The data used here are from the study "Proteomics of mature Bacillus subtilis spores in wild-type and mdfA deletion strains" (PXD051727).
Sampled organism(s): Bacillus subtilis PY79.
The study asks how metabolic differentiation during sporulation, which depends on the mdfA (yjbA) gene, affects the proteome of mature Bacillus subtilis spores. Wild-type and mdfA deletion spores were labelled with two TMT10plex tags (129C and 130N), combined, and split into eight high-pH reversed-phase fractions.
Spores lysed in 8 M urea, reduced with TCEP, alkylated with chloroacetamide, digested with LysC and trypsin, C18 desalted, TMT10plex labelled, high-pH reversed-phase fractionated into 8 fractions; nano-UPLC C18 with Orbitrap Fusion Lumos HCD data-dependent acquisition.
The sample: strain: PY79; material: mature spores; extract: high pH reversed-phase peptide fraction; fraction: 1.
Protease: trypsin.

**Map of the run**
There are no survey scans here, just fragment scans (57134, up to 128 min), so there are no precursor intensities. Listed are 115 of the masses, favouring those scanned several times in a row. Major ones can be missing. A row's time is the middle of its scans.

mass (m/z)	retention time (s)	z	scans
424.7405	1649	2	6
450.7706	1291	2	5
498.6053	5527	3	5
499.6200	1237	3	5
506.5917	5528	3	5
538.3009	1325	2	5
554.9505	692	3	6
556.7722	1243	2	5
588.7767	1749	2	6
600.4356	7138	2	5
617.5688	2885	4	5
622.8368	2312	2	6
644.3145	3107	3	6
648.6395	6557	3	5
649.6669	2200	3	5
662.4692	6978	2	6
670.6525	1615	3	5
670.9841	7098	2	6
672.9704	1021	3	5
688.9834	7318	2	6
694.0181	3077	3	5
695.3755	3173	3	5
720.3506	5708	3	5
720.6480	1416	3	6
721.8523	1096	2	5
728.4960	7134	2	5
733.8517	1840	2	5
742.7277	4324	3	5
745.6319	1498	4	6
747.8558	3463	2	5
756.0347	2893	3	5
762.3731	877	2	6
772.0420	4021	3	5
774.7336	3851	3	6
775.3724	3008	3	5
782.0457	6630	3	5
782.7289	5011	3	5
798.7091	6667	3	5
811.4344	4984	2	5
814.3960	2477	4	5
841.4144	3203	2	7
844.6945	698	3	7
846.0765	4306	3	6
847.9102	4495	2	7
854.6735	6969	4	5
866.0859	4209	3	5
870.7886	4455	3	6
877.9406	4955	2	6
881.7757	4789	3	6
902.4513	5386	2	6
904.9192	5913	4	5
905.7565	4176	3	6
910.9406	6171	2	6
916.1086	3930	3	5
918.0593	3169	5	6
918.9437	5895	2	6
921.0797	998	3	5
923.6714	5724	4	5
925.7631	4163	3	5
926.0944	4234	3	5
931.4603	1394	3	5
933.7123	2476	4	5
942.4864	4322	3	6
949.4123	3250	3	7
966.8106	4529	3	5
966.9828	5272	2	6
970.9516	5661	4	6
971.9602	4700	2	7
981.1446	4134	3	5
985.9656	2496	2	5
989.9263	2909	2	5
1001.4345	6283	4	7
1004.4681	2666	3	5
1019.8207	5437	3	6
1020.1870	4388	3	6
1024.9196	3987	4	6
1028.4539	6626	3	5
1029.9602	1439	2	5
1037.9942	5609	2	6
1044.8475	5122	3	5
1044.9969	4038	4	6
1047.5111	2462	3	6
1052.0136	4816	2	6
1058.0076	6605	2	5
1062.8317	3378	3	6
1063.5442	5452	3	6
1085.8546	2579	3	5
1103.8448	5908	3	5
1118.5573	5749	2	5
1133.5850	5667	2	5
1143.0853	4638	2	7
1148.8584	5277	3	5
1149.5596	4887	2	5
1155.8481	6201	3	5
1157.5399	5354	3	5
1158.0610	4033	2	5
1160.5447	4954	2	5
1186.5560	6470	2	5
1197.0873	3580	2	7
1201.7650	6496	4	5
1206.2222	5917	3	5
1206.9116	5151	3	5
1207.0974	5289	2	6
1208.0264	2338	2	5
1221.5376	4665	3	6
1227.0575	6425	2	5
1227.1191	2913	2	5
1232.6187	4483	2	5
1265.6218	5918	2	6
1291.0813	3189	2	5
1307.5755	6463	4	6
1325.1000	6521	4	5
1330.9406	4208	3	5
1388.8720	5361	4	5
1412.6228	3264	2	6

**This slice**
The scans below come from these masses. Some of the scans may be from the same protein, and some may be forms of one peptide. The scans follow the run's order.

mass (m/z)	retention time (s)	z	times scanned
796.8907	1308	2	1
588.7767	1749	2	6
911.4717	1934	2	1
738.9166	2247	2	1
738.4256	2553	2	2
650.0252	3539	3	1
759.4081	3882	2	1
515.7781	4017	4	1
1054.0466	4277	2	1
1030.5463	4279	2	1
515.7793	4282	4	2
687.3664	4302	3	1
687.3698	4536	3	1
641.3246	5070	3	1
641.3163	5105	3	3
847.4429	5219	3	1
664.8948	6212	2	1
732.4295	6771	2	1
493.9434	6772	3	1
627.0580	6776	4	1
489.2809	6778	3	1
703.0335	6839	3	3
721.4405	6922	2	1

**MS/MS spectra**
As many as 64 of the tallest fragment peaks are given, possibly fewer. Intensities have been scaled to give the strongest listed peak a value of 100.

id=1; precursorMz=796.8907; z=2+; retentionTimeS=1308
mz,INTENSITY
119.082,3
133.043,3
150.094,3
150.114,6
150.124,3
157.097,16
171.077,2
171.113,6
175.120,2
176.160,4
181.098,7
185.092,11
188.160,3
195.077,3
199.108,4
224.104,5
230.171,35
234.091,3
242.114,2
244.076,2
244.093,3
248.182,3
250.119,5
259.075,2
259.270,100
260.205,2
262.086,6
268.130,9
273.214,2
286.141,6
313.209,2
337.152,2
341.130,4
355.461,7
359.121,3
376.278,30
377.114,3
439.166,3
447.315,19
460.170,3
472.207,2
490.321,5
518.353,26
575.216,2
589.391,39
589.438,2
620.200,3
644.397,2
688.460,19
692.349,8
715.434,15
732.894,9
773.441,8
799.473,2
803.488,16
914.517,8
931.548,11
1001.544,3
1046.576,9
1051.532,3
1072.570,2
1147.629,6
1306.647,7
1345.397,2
Leading candidate: SPTC[+57.0215]TDQDVAAAK[+229.1629]
Certainty: 0.99
Labelled peaks:
ion	m/z
y1+	376.278
y2+	447.315
y3+	518.353
y4+	589.391
y5+	688.460
y6+	803.488
y7+	931.548
y8+	1046.576
y9+	1147.629
b2+	185.092
b3+	286.141
y7-NH3+	914.517
b3-H2O+	268.130
a2+	157.097
internal-VA	171.113
internal-PT-H2O	181.098
internal-PT	199.108
internal-TC[+57.0215]-CO	234.091
internal-TC[+57.0215]-H2O	244.076
internal-DQ	244.093
internal-TC[+57.0215]	262.086
internal-DQD	359.121
internal-C[+57.0215]TD	377.114
internal-TDQD	460.170
internal-PTC[+57.0215]TD	575.216
Imm-C(cam)	133.043
tag ion	230.171

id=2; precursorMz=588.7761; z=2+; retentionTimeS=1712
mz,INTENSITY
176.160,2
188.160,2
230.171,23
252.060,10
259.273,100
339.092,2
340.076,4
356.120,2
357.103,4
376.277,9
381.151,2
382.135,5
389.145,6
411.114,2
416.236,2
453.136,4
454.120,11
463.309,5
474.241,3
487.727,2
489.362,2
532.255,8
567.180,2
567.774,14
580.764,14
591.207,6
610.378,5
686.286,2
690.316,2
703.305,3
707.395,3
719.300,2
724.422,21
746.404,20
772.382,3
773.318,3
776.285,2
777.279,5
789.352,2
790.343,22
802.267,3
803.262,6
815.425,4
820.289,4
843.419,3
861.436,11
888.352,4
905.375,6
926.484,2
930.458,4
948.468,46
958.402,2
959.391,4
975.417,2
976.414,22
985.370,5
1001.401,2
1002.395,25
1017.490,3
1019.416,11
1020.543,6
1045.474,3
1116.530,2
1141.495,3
Leading candidate: unassigned

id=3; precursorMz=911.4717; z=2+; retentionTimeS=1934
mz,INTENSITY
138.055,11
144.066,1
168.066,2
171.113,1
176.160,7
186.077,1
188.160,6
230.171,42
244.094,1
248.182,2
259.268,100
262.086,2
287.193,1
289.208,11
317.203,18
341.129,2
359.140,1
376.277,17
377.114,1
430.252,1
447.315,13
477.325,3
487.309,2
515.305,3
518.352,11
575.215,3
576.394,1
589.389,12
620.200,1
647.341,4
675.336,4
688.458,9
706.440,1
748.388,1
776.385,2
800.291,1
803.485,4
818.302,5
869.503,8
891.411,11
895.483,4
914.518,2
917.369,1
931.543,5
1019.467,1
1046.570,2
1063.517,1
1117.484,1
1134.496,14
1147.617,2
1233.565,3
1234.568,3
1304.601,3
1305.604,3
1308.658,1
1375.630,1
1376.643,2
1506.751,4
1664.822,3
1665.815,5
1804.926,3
Against scan 1, the neutral mass is about 229.16 Da heavier. Recurring here: scan 1's y2+, y3+, y4+, y5+, y6+, y7+, y8+ and y9+. Moved by the same mass: scan 1's b3+ to 515.305.
Leading candidate: [+229.1629]-SPTC[+57.0215]TDQDVAAAK[+229.1629]
Certainty: 0.99
Labelled peaks:
ion	m/z
y1+	376.277
y2+	447.315
y3+	518.352
y4+	589.389
y5+	688.458
y6+	803.485
y7+	931.543
y8+	1046.570
y9+	1147.617
b1+	317.203
b3+	515.305
b4+	675.336
b5+	776.385
b6+	891.411
b7+	1019.467
b8+	1134.496
b9+	1233.565
b10+	1304.601
b11+	1375.630
y7-NH3+	914.518
a1+	289.208
a3+	487.309
a4+	647.341
a5+	748.388
internal-PTC[+57.0215]-H2O	341.129
internal-PTC[+57.0215]	359.140
internal-C[+57.0215]TD	377.114
internal-PTC[+57.0215]TD	575.215
tag ion	230.171
b9+ iso1	1234.568
b10+ iso1	1305.604

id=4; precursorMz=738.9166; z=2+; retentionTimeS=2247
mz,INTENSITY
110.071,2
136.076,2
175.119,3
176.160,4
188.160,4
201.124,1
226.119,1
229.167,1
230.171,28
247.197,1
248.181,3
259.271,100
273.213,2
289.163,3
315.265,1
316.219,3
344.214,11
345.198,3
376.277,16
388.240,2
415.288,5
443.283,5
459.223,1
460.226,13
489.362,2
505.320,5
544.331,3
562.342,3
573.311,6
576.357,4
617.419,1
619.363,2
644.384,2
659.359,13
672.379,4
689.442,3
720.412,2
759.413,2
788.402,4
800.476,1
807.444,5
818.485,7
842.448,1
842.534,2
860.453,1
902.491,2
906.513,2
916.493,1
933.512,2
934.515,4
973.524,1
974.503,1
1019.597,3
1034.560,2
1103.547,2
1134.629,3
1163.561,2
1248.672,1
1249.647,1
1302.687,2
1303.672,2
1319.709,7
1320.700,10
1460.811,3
Leading candidate: [+229.1629]-NVTN[+0.9840]ELAEK[+229.1629]
Certainty: 0.99
Labelled peaks:
ion	m/z
y1+	376.277
y2+	505.320
y3+	576.357
y4+	689.442
y5+	818.485
y6+	933.512
y7+	1034.560
b1+	344.214
b2+	443.283
b3+	544.331
b4+	659.359
b5+	788.402
y5-H2O+	800.476
y6-NH3+	916.493
a1+	316.219
a2+	415.288
tag ion	230.171

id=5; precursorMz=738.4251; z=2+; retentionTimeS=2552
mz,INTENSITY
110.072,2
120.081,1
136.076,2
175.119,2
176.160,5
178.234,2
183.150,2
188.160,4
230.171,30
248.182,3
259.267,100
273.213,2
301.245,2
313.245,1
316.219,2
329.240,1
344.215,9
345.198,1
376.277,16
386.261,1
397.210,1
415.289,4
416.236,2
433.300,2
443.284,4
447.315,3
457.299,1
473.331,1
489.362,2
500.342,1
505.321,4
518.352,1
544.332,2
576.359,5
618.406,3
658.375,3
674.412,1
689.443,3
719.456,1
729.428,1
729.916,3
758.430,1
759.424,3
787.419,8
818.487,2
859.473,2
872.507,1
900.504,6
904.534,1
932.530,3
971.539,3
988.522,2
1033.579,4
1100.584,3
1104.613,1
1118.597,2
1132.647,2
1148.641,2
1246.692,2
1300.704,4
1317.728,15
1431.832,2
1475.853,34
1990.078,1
Against scan 4, the neutral mass is about 0.98 Da lighter. Shared peaks include that scan's b1+, b2+, b3+, y1+, y2+, y3+, y4+ and y5+. Moved by the same mass: scan 4's b4+ to 658.375, b5+ to 787.419, y6+ to 932.530, y7+ to 1033.579.
Leading candidate: [+229.1629]-NVTNELAEK[+229.1629]
Certainty: 0.99
Labelled peaks:
ion	m/z
y1+	376.277
y2+	505.321
y3+	576.359
y4+	689.443
y5+	818.487
y6+	932.530
y7+	1033.579
y8+	1132.647
b1+	344.215
b2+	443.284
b3+	544.332
b4+	658.375
b5+	787.419
b6+	900.504
b7+	971.539
b8+	1100.584
a1+	316.219
a2+	415.289
a5+	759.424
a6+	872.507
p-H2O++	729.428
p-NH3++	729.916
p+	1475.853
tag ion	230.171

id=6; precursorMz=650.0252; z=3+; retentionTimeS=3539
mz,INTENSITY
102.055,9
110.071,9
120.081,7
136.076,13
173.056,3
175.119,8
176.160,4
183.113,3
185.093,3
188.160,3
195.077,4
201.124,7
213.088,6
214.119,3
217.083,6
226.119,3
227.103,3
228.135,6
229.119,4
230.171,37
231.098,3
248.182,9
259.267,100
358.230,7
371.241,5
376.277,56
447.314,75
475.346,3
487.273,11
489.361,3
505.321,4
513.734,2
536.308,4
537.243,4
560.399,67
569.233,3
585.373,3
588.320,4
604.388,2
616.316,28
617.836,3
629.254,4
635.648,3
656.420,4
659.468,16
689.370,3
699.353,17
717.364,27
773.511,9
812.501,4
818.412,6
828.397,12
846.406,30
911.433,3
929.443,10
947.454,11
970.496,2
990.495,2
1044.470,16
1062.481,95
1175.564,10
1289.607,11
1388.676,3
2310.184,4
Leading candidate: [+229.1629]-QEETETDLNVLAK[+229.1629]
Certainty: 0.99
Labelled peaks:
ion	m/z
y1+	376.277
y2+	447.314
y3+	560.399
y4+	659.468
y5+	773.511
b1+	358.230
b2+	487.273
b3+	616.316
b4+	717.364
b5+	846.406
b6+	947.454
b7+	1062.481
b8+	1175.564
b9+	1289.607
b10+	1388.676
b4-H2O+	699.353
b5-H2O+	828.397
b6-H2O+	929.443
b7-H2O+	1044.470
a3+	588.320
a4+	689.370
a5+	818.412
internal-DL-CO	201.124
internal-ET-H2O	213.088
internal-NV	214.119
internal-TD	217.083
internal-LN	228.135
internal-DL	229.119
internal-ET	231.098
Imm-E	102.055
tag ion	230.171

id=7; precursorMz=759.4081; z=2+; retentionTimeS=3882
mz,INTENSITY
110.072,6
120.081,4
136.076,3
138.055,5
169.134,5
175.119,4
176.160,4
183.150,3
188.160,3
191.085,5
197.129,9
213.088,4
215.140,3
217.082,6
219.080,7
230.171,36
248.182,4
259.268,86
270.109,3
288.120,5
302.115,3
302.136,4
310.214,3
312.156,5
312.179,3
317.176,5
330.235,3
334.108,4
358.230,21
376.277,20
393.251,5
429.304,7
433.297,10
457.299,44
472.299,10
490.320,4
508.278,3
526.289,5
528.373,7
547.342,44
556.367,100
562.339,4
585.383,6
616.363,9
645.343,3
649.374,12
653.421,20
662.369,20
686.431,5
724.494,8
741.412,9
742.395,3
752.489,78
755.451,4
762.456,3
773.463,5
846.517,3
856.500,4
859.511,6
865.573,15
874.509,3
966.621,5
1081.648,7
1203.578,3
Leading candidate: [+229.1629]-QVVPVLTDAM[+15.9949]AE
Certainty: 0.99
Labelled peaks:
ion	m/z
b1+	358.230
b2+	457.299
b3+	556.367
b4+	653.421
b5+	752.489
b6+	865.573
b7+	966.621
b8+	1081.648
y3-CH4SO+	302.136
a1+	330.235
a2+	429.304
a3+	528.373
a5+	724.494
internal-VP-CO	169.134
internal-AM[+15.9949]-CO	191.085
internal-VP	197.129
internal-LT	215.140
internal-TD	217.082
internal-AM[+15.9949]	219.080
internal-TDA-H2O	270.109
internal-TDA	288.120
internal-PVL	310.214
internal-DAM[+15.9949]	334.108
internal-PVLTD	526.289
tag ion	230.171

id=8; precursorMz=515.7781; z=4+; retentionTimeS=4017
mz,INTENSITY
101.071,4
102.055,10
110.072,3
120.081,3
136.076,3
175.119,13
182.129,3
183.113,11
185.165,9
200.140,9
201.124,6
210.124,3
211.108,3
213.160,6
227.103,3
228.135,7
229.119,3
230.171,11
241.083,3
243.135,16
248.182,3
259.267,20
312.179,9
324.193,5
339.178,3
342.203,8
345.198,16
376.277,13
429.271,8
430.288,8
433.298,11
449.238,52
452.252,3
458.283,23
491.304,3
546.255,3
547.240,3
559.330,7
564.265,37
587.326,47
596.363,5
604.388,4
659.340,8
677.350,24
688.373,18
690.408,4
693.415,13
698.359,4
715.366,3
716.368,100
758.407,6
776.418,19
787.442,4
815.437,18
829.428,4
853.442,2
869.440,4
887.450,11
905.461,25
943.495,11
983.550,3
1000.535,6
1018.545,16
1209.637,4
Leading candidate: [+229.1629]-DIEEVQVLEVIDHHR
Certainty: 0.99
Labelled peaks:
ion	m/z
y1+	175.119
y2+	312.179
y3+	449.238
y4+	564.265
y5+	677.350
y5++	339.178
y6+	776.418
y7+	905.461
y8+	1018.545
b1+	345.198
b2+	458.283
b3+	587.326
b4+	716.368
b5+	815.437
b6+	943.495
y4-H2O+	546.255
y4-NH3+	547.240
y5-H2O+	659.340
y6-H2O+	758.407
y7-H2O+	887.450
y8-H2O+	1000.535
b4-H2O+	698.359
a2+	430.288
a3+	559.330
a4+	688.373
a5+	787.442
internal-VL-CO	185.165
internal-VQ-CO	200.140
internal-EV-CO	201.124
internal-EV-H2O	211.108
internal-VL	213.160
internal-VQ	228.135
internal-EV	229.119
internal-IE	243.135
internal-VLE-H2O	324.193
internal-VLE	342.203
Imm-Q	101.071
Imm-E	102.055
Imm-H	110.072
tag ion	230.171

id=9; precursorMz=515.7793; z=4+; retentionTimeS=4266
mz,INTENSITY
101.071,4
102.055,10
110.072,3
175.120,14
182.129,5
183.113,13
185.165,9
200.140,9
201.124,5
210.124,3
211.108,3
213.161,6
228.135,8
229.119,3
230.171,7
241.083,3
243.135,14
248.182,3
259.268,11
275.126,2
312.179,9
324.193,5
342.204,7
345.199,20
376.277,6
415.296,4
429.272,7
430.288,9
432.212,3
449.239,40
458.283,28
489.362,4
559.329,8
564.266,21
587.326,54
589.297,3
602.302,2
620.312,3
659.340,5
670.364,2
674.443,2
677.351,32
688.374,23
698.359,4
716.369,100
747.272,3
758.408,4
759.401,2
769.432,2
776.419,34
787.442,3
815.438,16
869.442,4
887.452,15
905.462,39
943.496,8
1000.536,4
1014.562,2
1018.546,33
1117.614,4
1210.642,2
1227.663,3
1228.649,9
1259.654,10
Same precursor as scan 8, but 4 min later. The peaks in common include scan 8's y1+, y2+, y3+, y4+, y5+, y6+, y7+ and y8+.
Leading candidate: [+229.1629]-DIEEVQVLEVIDHHR
Certainty: 0.99
Labelled peaks:
ion	m/z
y1+	175.120
y2+	312.179
y3+	449.239
y4+	564.266
y5+	677.351
y6+	776.419
y7+	905.462
y8+	1018.546
y9+	1117.614
b1+	345.199
b2+	458.283
b3+	587.326
b4+	716.369
b5+	815.438
b6+	943.496
y3-NH3+	432.212
y5-H2O+	659.340
y6-H2O+	758.408
y7-H2O+	887.452
y8-H2O+	1000.536
y10-H2O+	1227.663
y10-NH3+	1228.649
b4-H2O+	698.359
a2+	430.288
a3+	559.329
a4+	688.374
a5+	787.442
internal-VL-CO	185.165
internal-VQ-CO	200.140
internal-EV-CO	201.124
internal-EV-H2O	211.108
internal-VL	213.161
internal-VQ	228.135
internal-EV	229.119
internal-IE	243.135
internal-HH	275.126
internal-VLE-H2O	324.193
internal-VLE	342.204
Imm-Q	101.071
Imm-E	102.055
Imm-H	110.072
tag ion	230.171

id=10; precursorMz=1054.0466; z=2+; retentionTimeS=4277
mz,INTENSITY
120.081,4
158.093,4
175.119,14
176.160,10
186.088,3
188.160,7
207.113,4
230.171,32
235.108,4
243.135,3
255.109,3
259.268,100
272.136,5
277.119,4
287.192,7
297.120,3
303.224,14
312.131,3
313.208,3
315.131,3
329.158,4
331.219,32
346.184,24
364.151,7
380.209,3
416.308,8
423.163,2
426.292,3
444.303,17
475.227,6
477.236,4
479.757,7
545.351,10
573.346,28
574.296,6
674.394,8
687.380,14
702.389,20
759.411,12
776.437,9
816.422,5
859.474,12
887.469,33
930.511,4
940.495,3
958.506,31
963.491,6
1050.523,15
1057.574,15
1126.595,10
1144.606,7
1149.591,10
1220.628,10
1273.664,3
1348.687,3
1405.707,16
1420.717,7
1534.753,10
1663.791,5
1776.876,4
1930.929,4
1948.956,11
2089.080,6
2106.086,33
Leading candidate: [+229.1629]-TLEEGQAVSFEIVEGNR
Certainty: 0.99
Labelled peaks:
ion	m/z
y1+	175.119
y3+	346.184
y4+	475.227
y5+	574.296
y6+	687.380
y7+	816.422
y8+	963.491
y9+	1050.523
y10+	1149.591
y11+	1220.628
y12+	1348.687
y13+	1405.707
y14+	1534.753
y15+	1663.791
y16+	1776.876
b1+	331.219
b2+	444.303
b3+	573.346
b4+	702.389
b5+	759.411
b6+	887.469
b7+	958.506
b8+	1057.574
b9+	1144.606
b11+	1420.717
y1-NH3+	158.093
y2-NH3+	272.136
y3-NH3+	329.158
b2-H2O+	426.292
b7-H2O+	940.495
b9-H2O+	1126.595
b10-H2O+	1273.664
a1+	303.224
a2+	416.308
a3+	545.351
a4+	674.394
a6+	859.474
a7+	930.511
internal-GQ	186.088
internal-SF-CO	207.113
internal-SF	235.108
internal-LE	243.135
internal-FE	277.119
internal-EGQ-H2O	297.120
internal-EGQ	315.131
internal-SFE	364.151
internal-SFEI	477.236
Imm-F	120.081
tag ion	230.171

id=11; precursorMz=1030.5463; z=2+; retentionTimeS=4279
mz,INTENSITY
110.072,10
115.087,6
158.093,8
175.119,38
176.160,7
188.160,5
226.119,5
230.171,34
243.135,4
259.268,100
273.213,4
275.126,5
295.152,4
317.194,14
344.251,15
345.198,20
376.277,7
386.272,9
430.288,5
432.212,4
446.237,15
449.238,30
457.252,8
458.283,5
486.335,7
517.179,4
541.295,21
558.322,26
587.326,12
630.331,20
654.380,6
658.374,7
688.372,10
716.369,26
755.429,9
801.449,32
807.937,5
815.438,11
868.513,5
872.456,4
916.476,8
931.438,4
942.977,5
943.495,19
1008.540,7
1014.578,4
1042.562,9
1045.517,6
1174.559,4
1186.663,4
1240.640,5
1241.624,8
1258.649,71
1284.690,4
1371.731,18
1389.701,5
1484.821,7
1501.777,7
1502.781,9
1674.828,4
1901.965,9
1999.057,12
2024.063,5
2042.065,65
The same neutral mass as scan 8, at another charge, but 4 min later. Shared peaks include that scan's b1+, b2+, b3+, b4+, b5+, b6+, y1+ and y3+.
Leading candidate: [+229.1629]-DIEEVQVLEVIDHHR
Certainty: 0.95
Labelled peaks:
ion	m/z
y1+	175.119
y3+	449.238
b1+	345.198
b2+	458.283
b3+	587.326
b4+	716.369
b5+	815.438
b6+	943.495
b7+	1042.562
b9+	1284.690
y1-NH3+	158.093
y2-NH3+	295.152
y3-NH3+	432.212
a2+	430.288
a4+	688.372
Imm-H	110.072
tag ion	230.171
Probable second peptide in the scan: [+229.1629]-RGDITIEEDLIEEAAR, charge 2, m/z 1030.05; its peaks: y3+ 317.194, y4+ 446.237, b3+ 558.322, y7+ 801.449, y8+ 916.476, b7+ 1014.578, y9+ 1045.517, y10+ 1174.559, b9+ 1258.649, b10+ 1371.731, b11+ 1484.821, y13+ 1501.777

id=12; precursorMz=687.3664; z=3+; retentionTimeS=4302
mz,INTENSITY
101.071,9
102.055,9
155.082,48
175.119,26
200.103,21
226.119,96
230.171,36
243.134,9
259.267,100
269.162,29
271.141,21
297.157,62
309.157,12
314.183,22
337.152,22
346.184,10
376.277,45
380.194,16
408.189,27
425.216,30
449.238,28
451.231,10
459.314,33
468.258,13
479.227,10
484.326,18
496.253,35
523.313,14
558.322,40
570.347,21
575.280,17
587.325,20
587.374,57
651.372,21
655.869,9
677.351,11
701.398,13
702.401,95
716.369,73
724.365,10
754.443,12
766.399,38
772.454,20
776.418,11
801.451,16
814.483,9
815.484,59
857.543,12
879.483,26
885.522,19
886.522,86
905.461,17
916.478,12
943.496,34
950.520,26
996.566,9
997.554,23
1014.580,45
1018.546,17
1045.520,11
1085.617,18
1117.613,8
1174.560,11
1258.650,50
Same neutral mass as scan 11, in a different charge state and at about the same time. Recurring here: scan 11's b3+, b4+, b6+, y1+ and y3+.
Leading candidate: [+229.1629]-DIEEVQVLEVIDHHR
Certainty: 0.90
Labelled peaks:
ion	m/z
y1+	175.119
y3+	449.238
y5+	677.351
y6+	776.418
y7+	905.461
y8+	1018.546
y9+	1117.613
b3+	587.325
b4+	716.369
b6+	943.496
Imm-Q	101.071
Imm-E	102.055
tag ion	230.171
Probable second peptide in the scan: [+229.1629]-RGDITIEEDLIEEAAR, charge 3, m/z 687.03; its peaks: b3+ 558.322, y5+ 575.280, b5+ 772.454, y7+ 801.451, y8+ 916.478, b7+ 1014.580, y9+ 1045.520, y10+ 1174.560, b9+ 1258.650

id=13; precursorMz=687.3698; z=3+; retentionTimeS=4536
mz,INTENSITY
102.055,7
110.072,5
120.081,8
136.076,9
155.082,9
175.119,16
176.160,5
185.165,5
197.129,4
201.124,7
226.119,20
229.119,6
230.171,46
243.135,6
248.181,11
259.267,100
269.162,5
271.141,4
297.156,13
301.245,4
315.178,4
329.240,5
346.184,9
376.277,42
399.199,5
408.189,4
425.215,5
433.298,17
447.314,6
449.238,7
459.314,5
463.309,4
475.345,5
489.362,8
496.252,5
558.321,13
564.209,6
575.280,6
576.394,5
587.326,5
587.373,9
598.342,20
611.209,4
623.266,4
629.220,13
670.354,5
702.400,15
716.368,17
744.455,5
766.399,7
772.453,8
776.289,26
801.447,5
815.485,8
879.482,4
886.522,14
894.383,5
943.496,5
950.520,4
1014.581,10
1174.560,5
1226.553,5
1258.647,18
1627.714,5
Same neutral mass as scan 9, at another charge, but 4 min later. Recurring here: scan 9's b3+, b4+, b6+, y1+ and y3+.
Leading candidate: [+229.1629]-DIEEVQVLEVIDHHR
Certainty: 0.80
Other possibilities: [+229.1629]-RGDITIEEDLIEEAAR at M+1 [0.10]
Labelled peaks (best match):
ion	m/z
y1+	175.119
y3+	449.238
b3+	587.326
b4+	716.368
b6+	943.496
Imm-E	102.055
Imm-H	110.072
tag ion	230.171

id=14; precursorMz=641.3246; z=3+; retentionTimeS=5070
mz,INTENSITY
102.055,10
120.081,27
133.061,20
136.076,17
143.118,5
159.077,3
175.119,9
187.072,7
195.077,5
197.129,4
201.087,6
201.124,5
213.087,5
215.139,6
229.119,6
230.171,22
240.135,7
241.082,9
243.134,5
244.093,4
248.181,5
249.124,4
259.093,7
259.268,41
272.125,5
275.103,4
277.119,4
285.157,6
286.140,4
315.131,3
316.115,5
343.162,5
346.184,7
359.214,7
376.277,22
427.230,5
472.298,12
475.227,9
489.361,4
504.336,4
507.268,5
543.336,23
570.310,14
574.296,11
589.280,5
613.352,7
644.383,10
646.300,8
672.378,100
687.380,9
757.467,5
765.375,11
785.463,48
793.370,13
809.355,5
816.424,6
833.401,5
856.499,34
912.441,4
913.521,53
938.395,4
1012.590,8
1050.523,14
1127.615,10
Leading candidate: [+229.1629]-ELAEIAGVDAEEYGLN
Certainty: 0.99
Labelled peaks:
ion	m/z
y1+	133.061
b1+	359.214
b2+	472.298
b3+	543.336
b4+	672.378
b5+	785.463
b6+	856.499
b7+	913.521
b8+	1012.590
b9+	1127.615
y2-NH3+	229.119
y3-H2O+	285.157
y3-NH3+	286.140
a4+	644.383
a5+	757.467
internal-DA-CO	159.077
internal-DA	187.072
internal-AE	201.087
internal-EI-CO	215.139
internal-EE-H2O	241.082
internal-EI	243.134
internal-EE	259.093
internal-GVD	272.125
internal-DAE	316.115
internal-AGVD	343.162
Imm-E	102.055
Imm-Y	136.076
tag ion	230.171

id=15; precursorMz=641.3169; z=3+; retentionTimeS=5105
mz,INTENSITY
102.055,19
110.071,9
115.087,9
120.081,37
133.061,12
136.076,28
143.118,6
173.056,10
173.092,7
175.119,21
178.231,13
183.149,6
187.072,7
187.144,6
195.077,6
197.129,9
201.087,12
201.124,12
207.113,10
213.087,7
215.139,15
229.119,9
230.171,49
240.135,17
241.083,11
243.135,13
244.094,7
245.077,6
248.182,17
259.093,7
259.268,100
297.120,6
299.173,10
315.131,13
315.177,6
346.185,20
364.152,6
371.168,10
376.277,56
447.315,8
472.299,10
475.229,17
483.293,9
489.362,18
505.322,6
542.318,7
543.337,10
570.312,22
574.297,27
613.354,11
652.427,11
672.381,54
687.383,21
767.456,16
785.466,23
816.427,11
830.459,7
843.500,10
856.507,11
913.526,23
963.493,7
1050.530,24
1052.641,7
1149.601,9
Same precursor as scan 14. Recurring here: scan 14's b2+, b3+, b4+, b5+, b6+, b7+ and y1+.
Leading candidate: [+229.1629]-ELAEIAGVDAEEYGLN
Certainty: 0.70
Labelled peaks:
ion	m/z
y1+	133.061
b2+	472.299
b3+	543.337
b4+	672.381
b5+	785.466
b6+	856.507
b7+	913.526
y2-NH3+	229.119
b5-H2O+	767.456
Imm-E	102.055
Imm-Y	136.076
tag ion	230.171

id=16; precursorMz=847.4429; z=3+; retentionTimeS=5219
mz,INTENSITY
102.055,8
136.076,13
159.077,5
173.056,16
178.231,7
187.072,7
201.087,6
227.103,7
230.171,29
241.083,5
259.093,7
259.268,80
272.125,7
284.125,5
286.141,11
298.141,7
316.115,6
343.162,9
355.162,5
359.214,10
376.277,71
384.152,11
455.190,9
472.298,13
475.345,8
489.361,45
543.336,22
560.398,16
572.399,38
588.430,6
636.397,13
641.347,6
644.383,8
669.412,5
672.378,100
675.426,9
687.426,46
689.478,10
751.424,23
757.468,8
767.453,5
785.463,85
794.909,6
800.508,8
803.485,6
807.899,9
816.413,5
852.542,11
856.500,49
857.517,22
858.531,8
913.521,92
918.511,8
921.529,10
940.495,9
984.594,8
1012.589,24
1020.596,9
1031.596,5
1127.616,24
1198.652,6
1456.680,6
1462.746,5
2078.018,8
Against scan 14, the neutral mass is about 618.35 Da heavier. Shared peaks include scan 14's b2+, b3+, b4+, b5+, b6+, b7+, b8+ and b9+. Shifted by that mass: that scan's y1+ to 751.424 (y4+ here).
Leading candidate: [+229.1629]-ELAEIAGVDAEEYGLN[+0.9840]M[+15.9949]LK[+229.1629]
Certainty: 0.99
Labelled peaks:
ion	m/z
y1+	376.277
y2+	489.361
y3+	636.397
y4+	751.424
y6+	921.529
b1+	359.214
b2+	472.298
b3+	543.336
b4+	672.378
b5+	785.463
b6+	856.500
b7+	913.521
b8+	1012.589
b9+	1127.616
b10+	1198.652
y3-CH4SO+	572.399
y4-CH4SO+	687.426
y5-CH4SO+	800.508
y7-CH4SO+	1020.596
b5-H2O+	767.453
a4+	644.383
a5+	757.468
a8+	984.594
internal-DA-CO	159.077
internal-DA	187.072
internal-AE	201.087
internal-EE-H2O	241.083
internal-EE	259.093
internal-GVD	272.125
internal-VDA	286.141
internal-DAE	316.115
internal-AGVD	343.162
Imm-E	102.055
Imm-Y	136.076
tag ion	230.171

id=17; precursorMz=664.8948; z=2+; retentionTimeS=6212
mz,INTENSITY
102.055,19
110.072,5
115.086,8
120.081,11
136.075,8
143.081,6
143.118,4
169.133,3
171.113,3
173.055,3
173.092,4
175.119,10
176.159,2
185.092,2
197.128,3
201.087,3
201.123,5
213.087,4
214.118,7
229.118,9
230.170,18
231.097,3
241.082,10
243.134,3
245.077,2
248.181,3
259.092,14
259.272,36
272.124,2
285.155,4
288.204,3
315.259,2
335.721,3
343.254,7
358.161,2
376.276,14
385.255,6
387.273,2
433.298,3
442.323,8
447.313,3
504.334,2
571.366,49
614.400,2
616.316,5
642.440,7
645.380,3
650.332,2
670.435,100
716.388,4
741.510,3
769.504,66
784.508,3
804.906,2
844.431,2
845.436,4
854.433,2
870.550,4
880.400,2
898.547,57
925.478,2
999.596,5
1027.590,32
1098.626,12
Leading candidate: [+229.1629]-LVEVVEEAVI
Certainty: 0.99
Labelled peaks:
ion	m/z
b1+	343.254
b2+	442.323
b3+	571.366
b4+	670.435
b5+	769.504
b6+	898.547
b7+	1027.590
b8+	1098.626
a1+	315.259
a4+	642.440
a5+	741.510
a6+	870.550
a7+	999.596
internal-AV-CO	143.118
internal-AV	171.113
internal-EA-CO	173.092
internal-EA	201.087
internal-VE-CO	201.123
internal-VE	229.118
internal-EE-CO	231.097
internal-EE-H2O	241.082
internal-EE	259.092
internal-VEE	358.161
Imm-E	102.055
tag ion	230.170

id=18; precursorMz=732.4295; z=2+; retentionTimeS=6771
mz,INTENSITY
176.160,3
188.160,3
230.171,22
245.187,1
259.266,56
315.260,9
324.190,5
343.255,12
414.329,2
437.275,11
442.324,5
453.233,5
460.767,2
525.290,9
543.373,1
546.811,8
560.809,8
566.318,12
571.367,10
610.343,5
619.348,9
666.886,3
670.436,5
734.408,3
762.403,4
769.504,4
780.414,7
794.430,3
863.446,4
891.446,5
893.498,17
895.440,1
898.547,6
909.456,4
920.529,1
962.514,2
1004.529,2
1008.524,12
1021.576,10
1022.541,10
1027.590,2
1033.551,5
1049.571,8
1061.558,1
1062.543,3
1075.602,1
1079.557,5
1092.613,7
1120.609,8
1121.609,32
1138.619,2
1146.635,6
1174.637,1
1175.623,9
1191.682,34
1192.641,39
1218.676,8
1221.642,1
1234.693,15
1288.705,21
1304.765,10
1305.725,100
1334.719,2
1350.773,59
Compared with scan 17, this peptide measures about 135.07 Da heavier. Recurring here: that scan's b1+, b2+, b3+, b4+, b5+ and b6+.
Leading candidate: [+229.1629]-LVEVVEEAVII + a sodium ion in place of a proton (+21.982 Da) (site open)
Certainty: 0.90
Labelled peaks:
ion	m/z
y2+	245.187
y5+	566.318
y7+	794.430
y8+	893.498
y9+	1022.541
y10+	1121.609
b1+	343.255
b2+	442.324
b3+	571.367
b4+	670.436
b5+	769.504
b6+	898.547
b7+	1049.571
b8+	1120.609
y9-H2O+	1004.529
a1+	315.260
a2+	414.329
a3+	543.373
a7+	1021.576
a8+	1092.613
tag ion	230.171

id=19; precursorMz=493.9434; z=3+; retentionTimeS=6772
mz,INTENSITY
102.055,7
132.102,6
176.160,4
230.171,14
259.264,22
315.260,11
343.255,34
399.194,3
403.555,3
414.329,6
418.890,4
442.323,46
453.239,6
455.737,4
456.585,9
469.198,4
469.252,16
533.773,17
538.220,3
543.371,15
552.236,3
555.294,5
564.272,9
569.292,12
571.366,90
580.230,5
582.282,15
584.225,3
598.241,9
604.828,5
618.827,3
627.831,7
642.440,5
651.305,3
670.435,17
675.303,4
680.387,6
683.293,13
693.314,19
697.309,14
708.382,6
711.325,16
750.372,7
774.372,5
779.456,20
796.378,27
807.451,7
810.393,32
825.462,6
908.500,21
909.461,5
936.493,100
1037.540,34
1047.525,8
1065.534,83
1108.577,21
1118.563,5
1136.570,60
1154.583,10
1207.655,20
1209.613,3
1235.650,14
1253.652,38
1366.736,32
Relative to scan 18, this peptide measures about 15.96 Da heavier. Shared peaks include scan 18's b1+, b2+, b3+ and b4+. Shifted by that mass: that scan's b7+ to 1065.534, b8+ to 1136.570, y5+ to 582.282, y7+ to 810.393, y8+ to 909.461.
Leading candidate: [+229.1629]-LVEVVEEAVII, carrying a calcium ion in place of two protons (+37.947 Da) at an undetermined site
Certainty: 0.90
Labelled peaks:
ion	m/z
y1+	132.102
y5+	582.282
y6+	711.325
y7+	810.393
y8+	909.461
b1+	343.255
b2+	442.323
b3+	571.366
b4+	670.435
b7+	1065.534
b8+	1136.570
b9+	1235.650
y5-H2O+	564.272
y6-H2O+	693.314
b7-H2O+	1047.525
b8-H2O+	1118.563
a1+	315.260
a2+	414.329
a3+	543.371
a4+	642.440
a7+	1037.540
a8+	1108.577
Imm-E	102.055
tag ion	230.171

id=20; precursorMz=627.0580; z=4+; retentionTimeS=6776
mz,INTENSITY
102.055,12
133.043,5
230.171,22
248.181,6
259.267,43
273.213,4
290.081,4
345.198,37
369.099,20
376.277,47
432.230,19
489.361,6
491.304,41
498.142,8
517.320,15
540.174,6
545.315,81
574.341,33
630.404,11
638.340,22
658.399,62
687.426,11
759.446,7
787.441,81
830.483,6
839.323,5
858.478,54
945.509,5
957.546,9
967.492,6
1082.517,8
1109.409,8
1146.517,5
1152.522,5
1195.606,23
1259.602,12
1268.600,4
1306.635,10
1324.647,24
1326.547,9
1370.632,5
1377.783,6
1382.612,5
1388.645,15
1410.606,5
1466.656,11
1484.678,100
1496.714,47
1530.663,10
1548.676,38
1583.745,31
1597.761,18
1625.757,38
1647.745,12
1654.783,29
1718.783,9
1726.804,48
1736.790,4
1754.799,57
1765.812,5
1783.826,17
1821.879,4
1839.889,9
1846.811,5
Leading candidate: none found

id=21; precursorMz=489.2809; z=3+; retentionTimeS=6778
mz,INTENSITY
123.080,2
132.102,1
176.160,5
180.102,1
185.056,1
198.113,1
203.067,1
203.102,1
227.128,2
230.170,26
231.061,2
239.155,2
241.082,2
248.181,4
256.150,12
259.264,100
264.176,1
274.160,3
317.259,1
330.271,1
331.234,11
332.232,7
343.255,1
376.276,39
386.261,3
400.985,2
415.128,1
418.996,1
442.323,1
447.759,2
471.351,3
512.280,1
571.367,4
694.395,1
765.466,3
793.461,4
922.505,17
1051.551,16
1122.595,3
Compared with scan 18, this peptide measures about 1.98 Da heavier. The peaks in common include scan 18's b1+ and b2+. Shifted by that mass: that scan's b7+ to 1051.551, b8+ to 1122.595.
Leading candidate: [+229.1629]-LVEVVEEAVII plus an aluminium ion in place of three protons (+23.958 Da), site not determined
Certainty: 0.90
Labelled peaks:
ion	m/z
y1+	132.102
b1+	343.255
b2+	442.323
b4+	694.395
b5+	793.461
b6+	922.505
b7+	1051.551
b8+	1122.595
a5+	765.466
tag ion	230.170

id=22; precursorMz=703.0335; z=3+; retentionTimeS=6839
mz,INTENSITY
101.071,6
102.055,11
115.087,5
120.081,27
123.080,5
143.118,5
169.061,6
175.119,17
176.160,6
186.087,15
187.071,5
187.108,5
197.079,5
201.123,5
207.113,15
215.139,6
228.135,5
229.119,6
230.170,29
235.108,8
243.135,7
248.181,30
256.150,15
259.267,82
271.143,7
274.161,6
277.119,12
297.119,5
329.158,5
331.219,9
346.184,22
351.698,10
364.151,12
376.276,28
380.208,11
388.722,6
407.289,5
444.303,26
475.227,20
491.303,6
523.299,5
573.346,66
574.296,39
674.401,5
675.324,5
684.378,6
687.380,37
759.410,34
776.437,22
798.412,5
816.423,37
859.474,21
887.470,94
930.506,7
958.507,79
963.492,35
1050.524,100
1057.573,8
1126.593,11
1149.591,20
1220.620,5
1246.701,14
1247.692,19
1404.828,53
Same neutral mass as scan 10, in a different charge state, but 43 min later. The peaks in common include that scan's y4+, y5+, y6+, y7+, y8+, y9+, y10+ and y11+.
Leading candidate: [+229.1629]-TLEEGQAVSFEIVEGNR
Certainty: 0.99
Labelled peaks:
ion	m/z
y1+	175.119
y3+	346.184
y4+	475.227
y5+	574.296
y6+	687.380
y7+	816.423
y8+	963.492
y9+	1050.524
y10+	1149.591
y11+	1220.620
b1+	331.219
b2+	444.303
b3+	573.346
b5+	759.410
b6+	887.470
b7+	958.507
b8+	1057.573
y3-NH3+	329.158
y7-H2O+	798.412
b4-H2O+	684.378
b9-H2O+	1126.593
a6+	859.474
a7+	930.506
internal-EG-H2O	169.061
internal-GQ	186.087
internal-EG	187.071
internal-VS	187.108
internal-VE-CO	201.123
internal-SF-CO	207.113
internal-LE-CO	215.139
internal-VE	229.119
internal-SF	235.108
internal-LE	243.135
internal-FE	277.119
internal-SFE	364.151
Imm-Q	101.071
Imm-E	102.055
Imm-F	120.081
tag ion	230.170

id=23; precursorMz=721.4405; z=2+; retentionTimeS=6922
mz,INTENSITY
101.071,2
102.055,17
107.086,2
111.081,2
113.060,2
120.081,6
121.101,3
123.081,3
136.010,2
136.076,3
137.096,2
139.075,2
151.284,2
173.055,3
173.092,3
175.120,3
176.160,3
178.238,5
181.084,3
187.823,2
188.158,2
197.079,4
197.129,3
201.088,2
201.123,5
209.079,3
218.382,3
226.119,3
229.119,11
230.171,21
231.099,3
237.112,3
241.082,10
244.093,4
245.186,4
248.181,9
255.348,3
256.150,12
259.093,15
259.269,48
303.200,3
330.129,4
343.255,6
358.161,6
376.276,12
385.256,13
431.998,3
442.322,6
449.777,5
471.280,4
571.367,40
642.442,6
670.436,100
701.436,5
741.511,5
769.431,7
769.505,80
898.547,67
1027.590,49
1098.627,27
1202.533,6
Relative to scan 18, this peptide measures about 21.98 Da lighter. The peaks in common include that scan's b1+, b2+, b3+, b4+, b5+, b6+ and y2+. Shifted by that mass: scan 18's b7+ to 1027.590, b8+ to 1098.627.
Leading candidate: [+229.1629]-LVEVVEEAVII
Certainty: 0.99
Labelled peaks:
ion	m/z
y2+	245.186
b1+	343.255
b2+	442.322
b3+	571.367
b4+	670.436
b5+	769.505
b6+	898.547
b7+	1027.590
b8+	1098.627
a4+	642.442
a5+	741.511
internal-EA-CO	173.092
internal-EA	201.088
internal-VE-CO	201.123
internal-VE	229.119
internal-EE-CO	231.099
internal-EE-H2O	241.082
internal-EE	259.093
internal-EEA	330.129
internal-VEE	358.161
Imm-E	102.055
tag ion	230.171

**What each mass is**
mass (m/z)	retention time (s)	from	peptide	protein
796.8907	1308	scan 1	SPTC[+57.0215]TDQDVAAAK[+229.1629]	ppaC
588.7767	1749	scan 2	not assigned	-
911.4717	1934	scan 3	[+229.1629]-SPTC[+57.0215]TDQDVAAAK[+229.1629]	ppaC
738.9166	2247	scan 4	[+229.1629]-NVTN[+0.9840]ELAEK[+229.1629]	yjoA
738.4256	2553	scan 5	[+229.1629]-NVTNELAEK[+229.1629]	yjoA
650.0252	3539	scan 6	[+229.1629]-QEETETDLNVLAK[+229.1629]	yjoA
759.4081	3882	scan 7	[+229.1629]-QVVPVLTDAM[+15.9949]AE	ppaC
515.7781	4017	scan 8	[+229.1629]-DIEEVQVLEVIDHHR	ppaC
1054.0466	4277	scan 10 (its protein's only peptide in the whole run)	[+229.1629]-TLEEGQAVSFEIVEGNR	cspB (rests on one peptide)
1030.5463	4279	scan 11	[+229.1629]-DIEEVQVLEVIDHHR	ppaC
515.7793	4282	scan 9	[+229.1629]-DIEEVQVLEVIDHHR	ppaC
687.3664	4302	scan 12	[+229.1629]-DIEEVQVLEVIDHHR	ppaC
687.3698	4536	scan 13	[+229.1629]-DIEEVQVLEVIDHHR (uncertain)	ppaC, if the peptide is right
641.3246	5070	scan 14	[+229.1629]-ELAEIAGVDAEEYGLN	ppaC
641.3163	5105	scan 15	[+229.1629]-ELAEIAGVDAEEYGLN (uncertain)	ppaC, if the peptide is right
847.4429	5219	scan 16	[+229.1629]-ELAEIAGVDAEEYGLN[+0.9840]M[+15.9949]LK[+229.1629]	ppaC
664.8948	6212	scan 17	[+229.1629]-LVEVVEEAVI	rpsQ
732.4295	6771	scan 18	[+229.1629]-LVEVVEEAVII + a sodium ion in place of a proton (+21.982 Da) (site open)	rpsQ
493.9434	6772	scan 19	[+229.1629]-LVEVVEEAVII + a calcium ion in place of two protons (+37.947 Da) (site open)	rpsQ
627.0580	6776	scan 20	not assigned	-
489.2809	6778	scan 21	[+229.1629]-LVEVVEEAVII + an aluminium ion in place of three protons (+23.958 Da) (site open)	rpsQ
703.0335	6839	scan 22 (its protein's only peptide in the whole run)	[+229.1629]-TLEEGQAVSFEIVEGNR	cspB (rests on one peptide)
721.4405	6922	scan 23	[+229.1629]-LVEVVEEAVII	rpsQ

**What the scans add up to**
- Scans 1, 3, 7, 8, 9, 11, 12, 14 and 16: 5 peptides of Manganese-dependent inorganic pyrophosphatase (ppaC, P37487). These scans cover residues 85-99, 155-186 and 298-309 of its 309 residues. Scans 13 and 15 may belong here too.
- Scans 4, 5 and 6: 2 peptides of Uncharacterized protein YjoA (yjoA, O34334). These scans cover residues 16-24 and 71-83 of its 154 residues.
- Scans 17, 18, 19, 21 and 23: 2 peptides of Small ribosomal subunit protein uS17 (rpsQ, P12874). These scans cover residues 77-87 of its 87 residues.